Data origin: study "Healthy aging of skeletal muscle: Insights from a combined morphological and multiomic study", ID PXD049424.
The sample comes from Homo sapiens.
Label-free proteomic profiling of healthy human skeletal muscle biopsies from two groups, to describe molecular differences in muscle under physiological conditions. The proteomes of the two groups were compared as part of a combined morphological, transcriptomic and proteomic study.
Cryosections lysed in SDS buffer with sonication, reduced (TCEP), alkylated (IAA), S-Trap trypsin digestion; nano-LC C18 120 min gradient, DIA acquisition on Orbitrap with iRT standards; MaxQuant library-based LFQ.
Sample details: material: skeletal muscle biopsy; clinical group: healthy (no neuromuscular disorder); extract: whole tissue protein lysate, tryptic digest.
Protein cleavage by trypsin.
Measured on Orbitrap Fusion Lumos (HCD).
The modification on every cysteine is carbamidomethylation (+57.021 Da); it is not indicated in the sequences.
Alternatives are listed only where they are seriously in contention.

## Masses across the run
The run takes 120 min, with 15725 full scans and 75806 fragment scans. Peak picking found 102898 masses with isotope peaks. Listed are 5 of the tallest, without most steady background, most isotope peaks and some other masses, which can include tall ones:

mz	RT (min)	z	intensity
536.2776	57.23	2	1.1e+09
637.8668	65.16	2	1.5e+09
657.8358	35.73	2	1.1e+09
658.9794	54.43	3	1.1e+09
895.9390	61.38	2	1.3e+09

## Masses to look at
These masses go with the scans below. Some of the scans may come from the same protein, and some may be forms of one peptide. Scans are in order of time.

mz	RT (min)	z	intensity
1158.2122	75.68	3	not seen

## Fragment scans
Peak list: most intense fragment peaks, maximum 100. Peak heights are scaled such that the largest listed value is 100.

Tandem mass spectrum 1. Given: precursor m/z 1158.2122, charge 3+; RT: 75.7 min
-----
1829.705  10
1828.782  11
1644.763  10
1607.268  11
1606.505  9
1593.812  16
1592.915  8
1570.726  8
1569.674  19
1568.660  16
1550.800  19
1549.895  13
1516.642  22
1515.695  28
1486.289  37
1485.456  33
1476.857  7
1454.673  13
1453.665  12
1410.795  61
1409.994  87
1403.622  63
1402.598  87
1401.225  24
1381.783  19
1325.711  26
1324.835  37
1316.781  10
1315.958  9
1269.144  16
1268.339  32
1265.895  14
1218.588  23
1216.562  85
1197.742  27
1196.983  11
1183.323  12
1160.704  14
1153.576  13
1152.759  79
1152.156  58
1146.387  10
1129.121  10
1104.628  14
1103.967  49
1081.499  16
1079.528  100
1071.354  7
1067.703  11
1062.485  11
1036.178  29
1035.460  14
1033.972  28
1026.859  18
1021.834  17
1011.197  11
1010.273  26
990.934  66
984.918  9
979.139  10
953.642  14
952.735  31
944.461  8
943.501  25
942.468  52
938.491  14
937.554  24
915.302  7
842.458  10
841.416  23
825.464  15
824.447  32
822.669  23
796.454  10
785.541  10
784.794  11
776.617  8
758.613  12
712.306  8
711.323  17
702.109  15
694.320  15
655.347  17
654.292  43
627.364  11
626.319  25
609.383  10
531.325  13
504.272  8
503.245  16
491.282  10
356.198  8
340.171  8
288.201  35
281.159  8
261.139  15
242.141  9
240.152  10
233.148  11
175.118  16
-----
Putative peptide: YPIEHGVVTNWDDM[+15.9949]EKIWYHTFYNELR selected as M+1 (confidence 0.55)
Protein: Beta-actin-like protein 2 (ACTBL2, Q562R1), if the peptide is right
Fragment matches:
175.118,y1
288.201,y2
356.198,b3-H2O
503.245,b4
841.416,y6
942.468,y7
1062.485,y8-NH3
1079.528,y8

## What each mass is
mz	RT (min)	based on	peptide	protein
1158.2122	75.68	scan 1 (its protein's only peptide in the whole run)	YPIEHGVVTNWDDM[+15.9949]EKIWYHTFYNELR selected as M+1 (uncertain)	ACTBL2, if the peptide is right (rests on one peptide)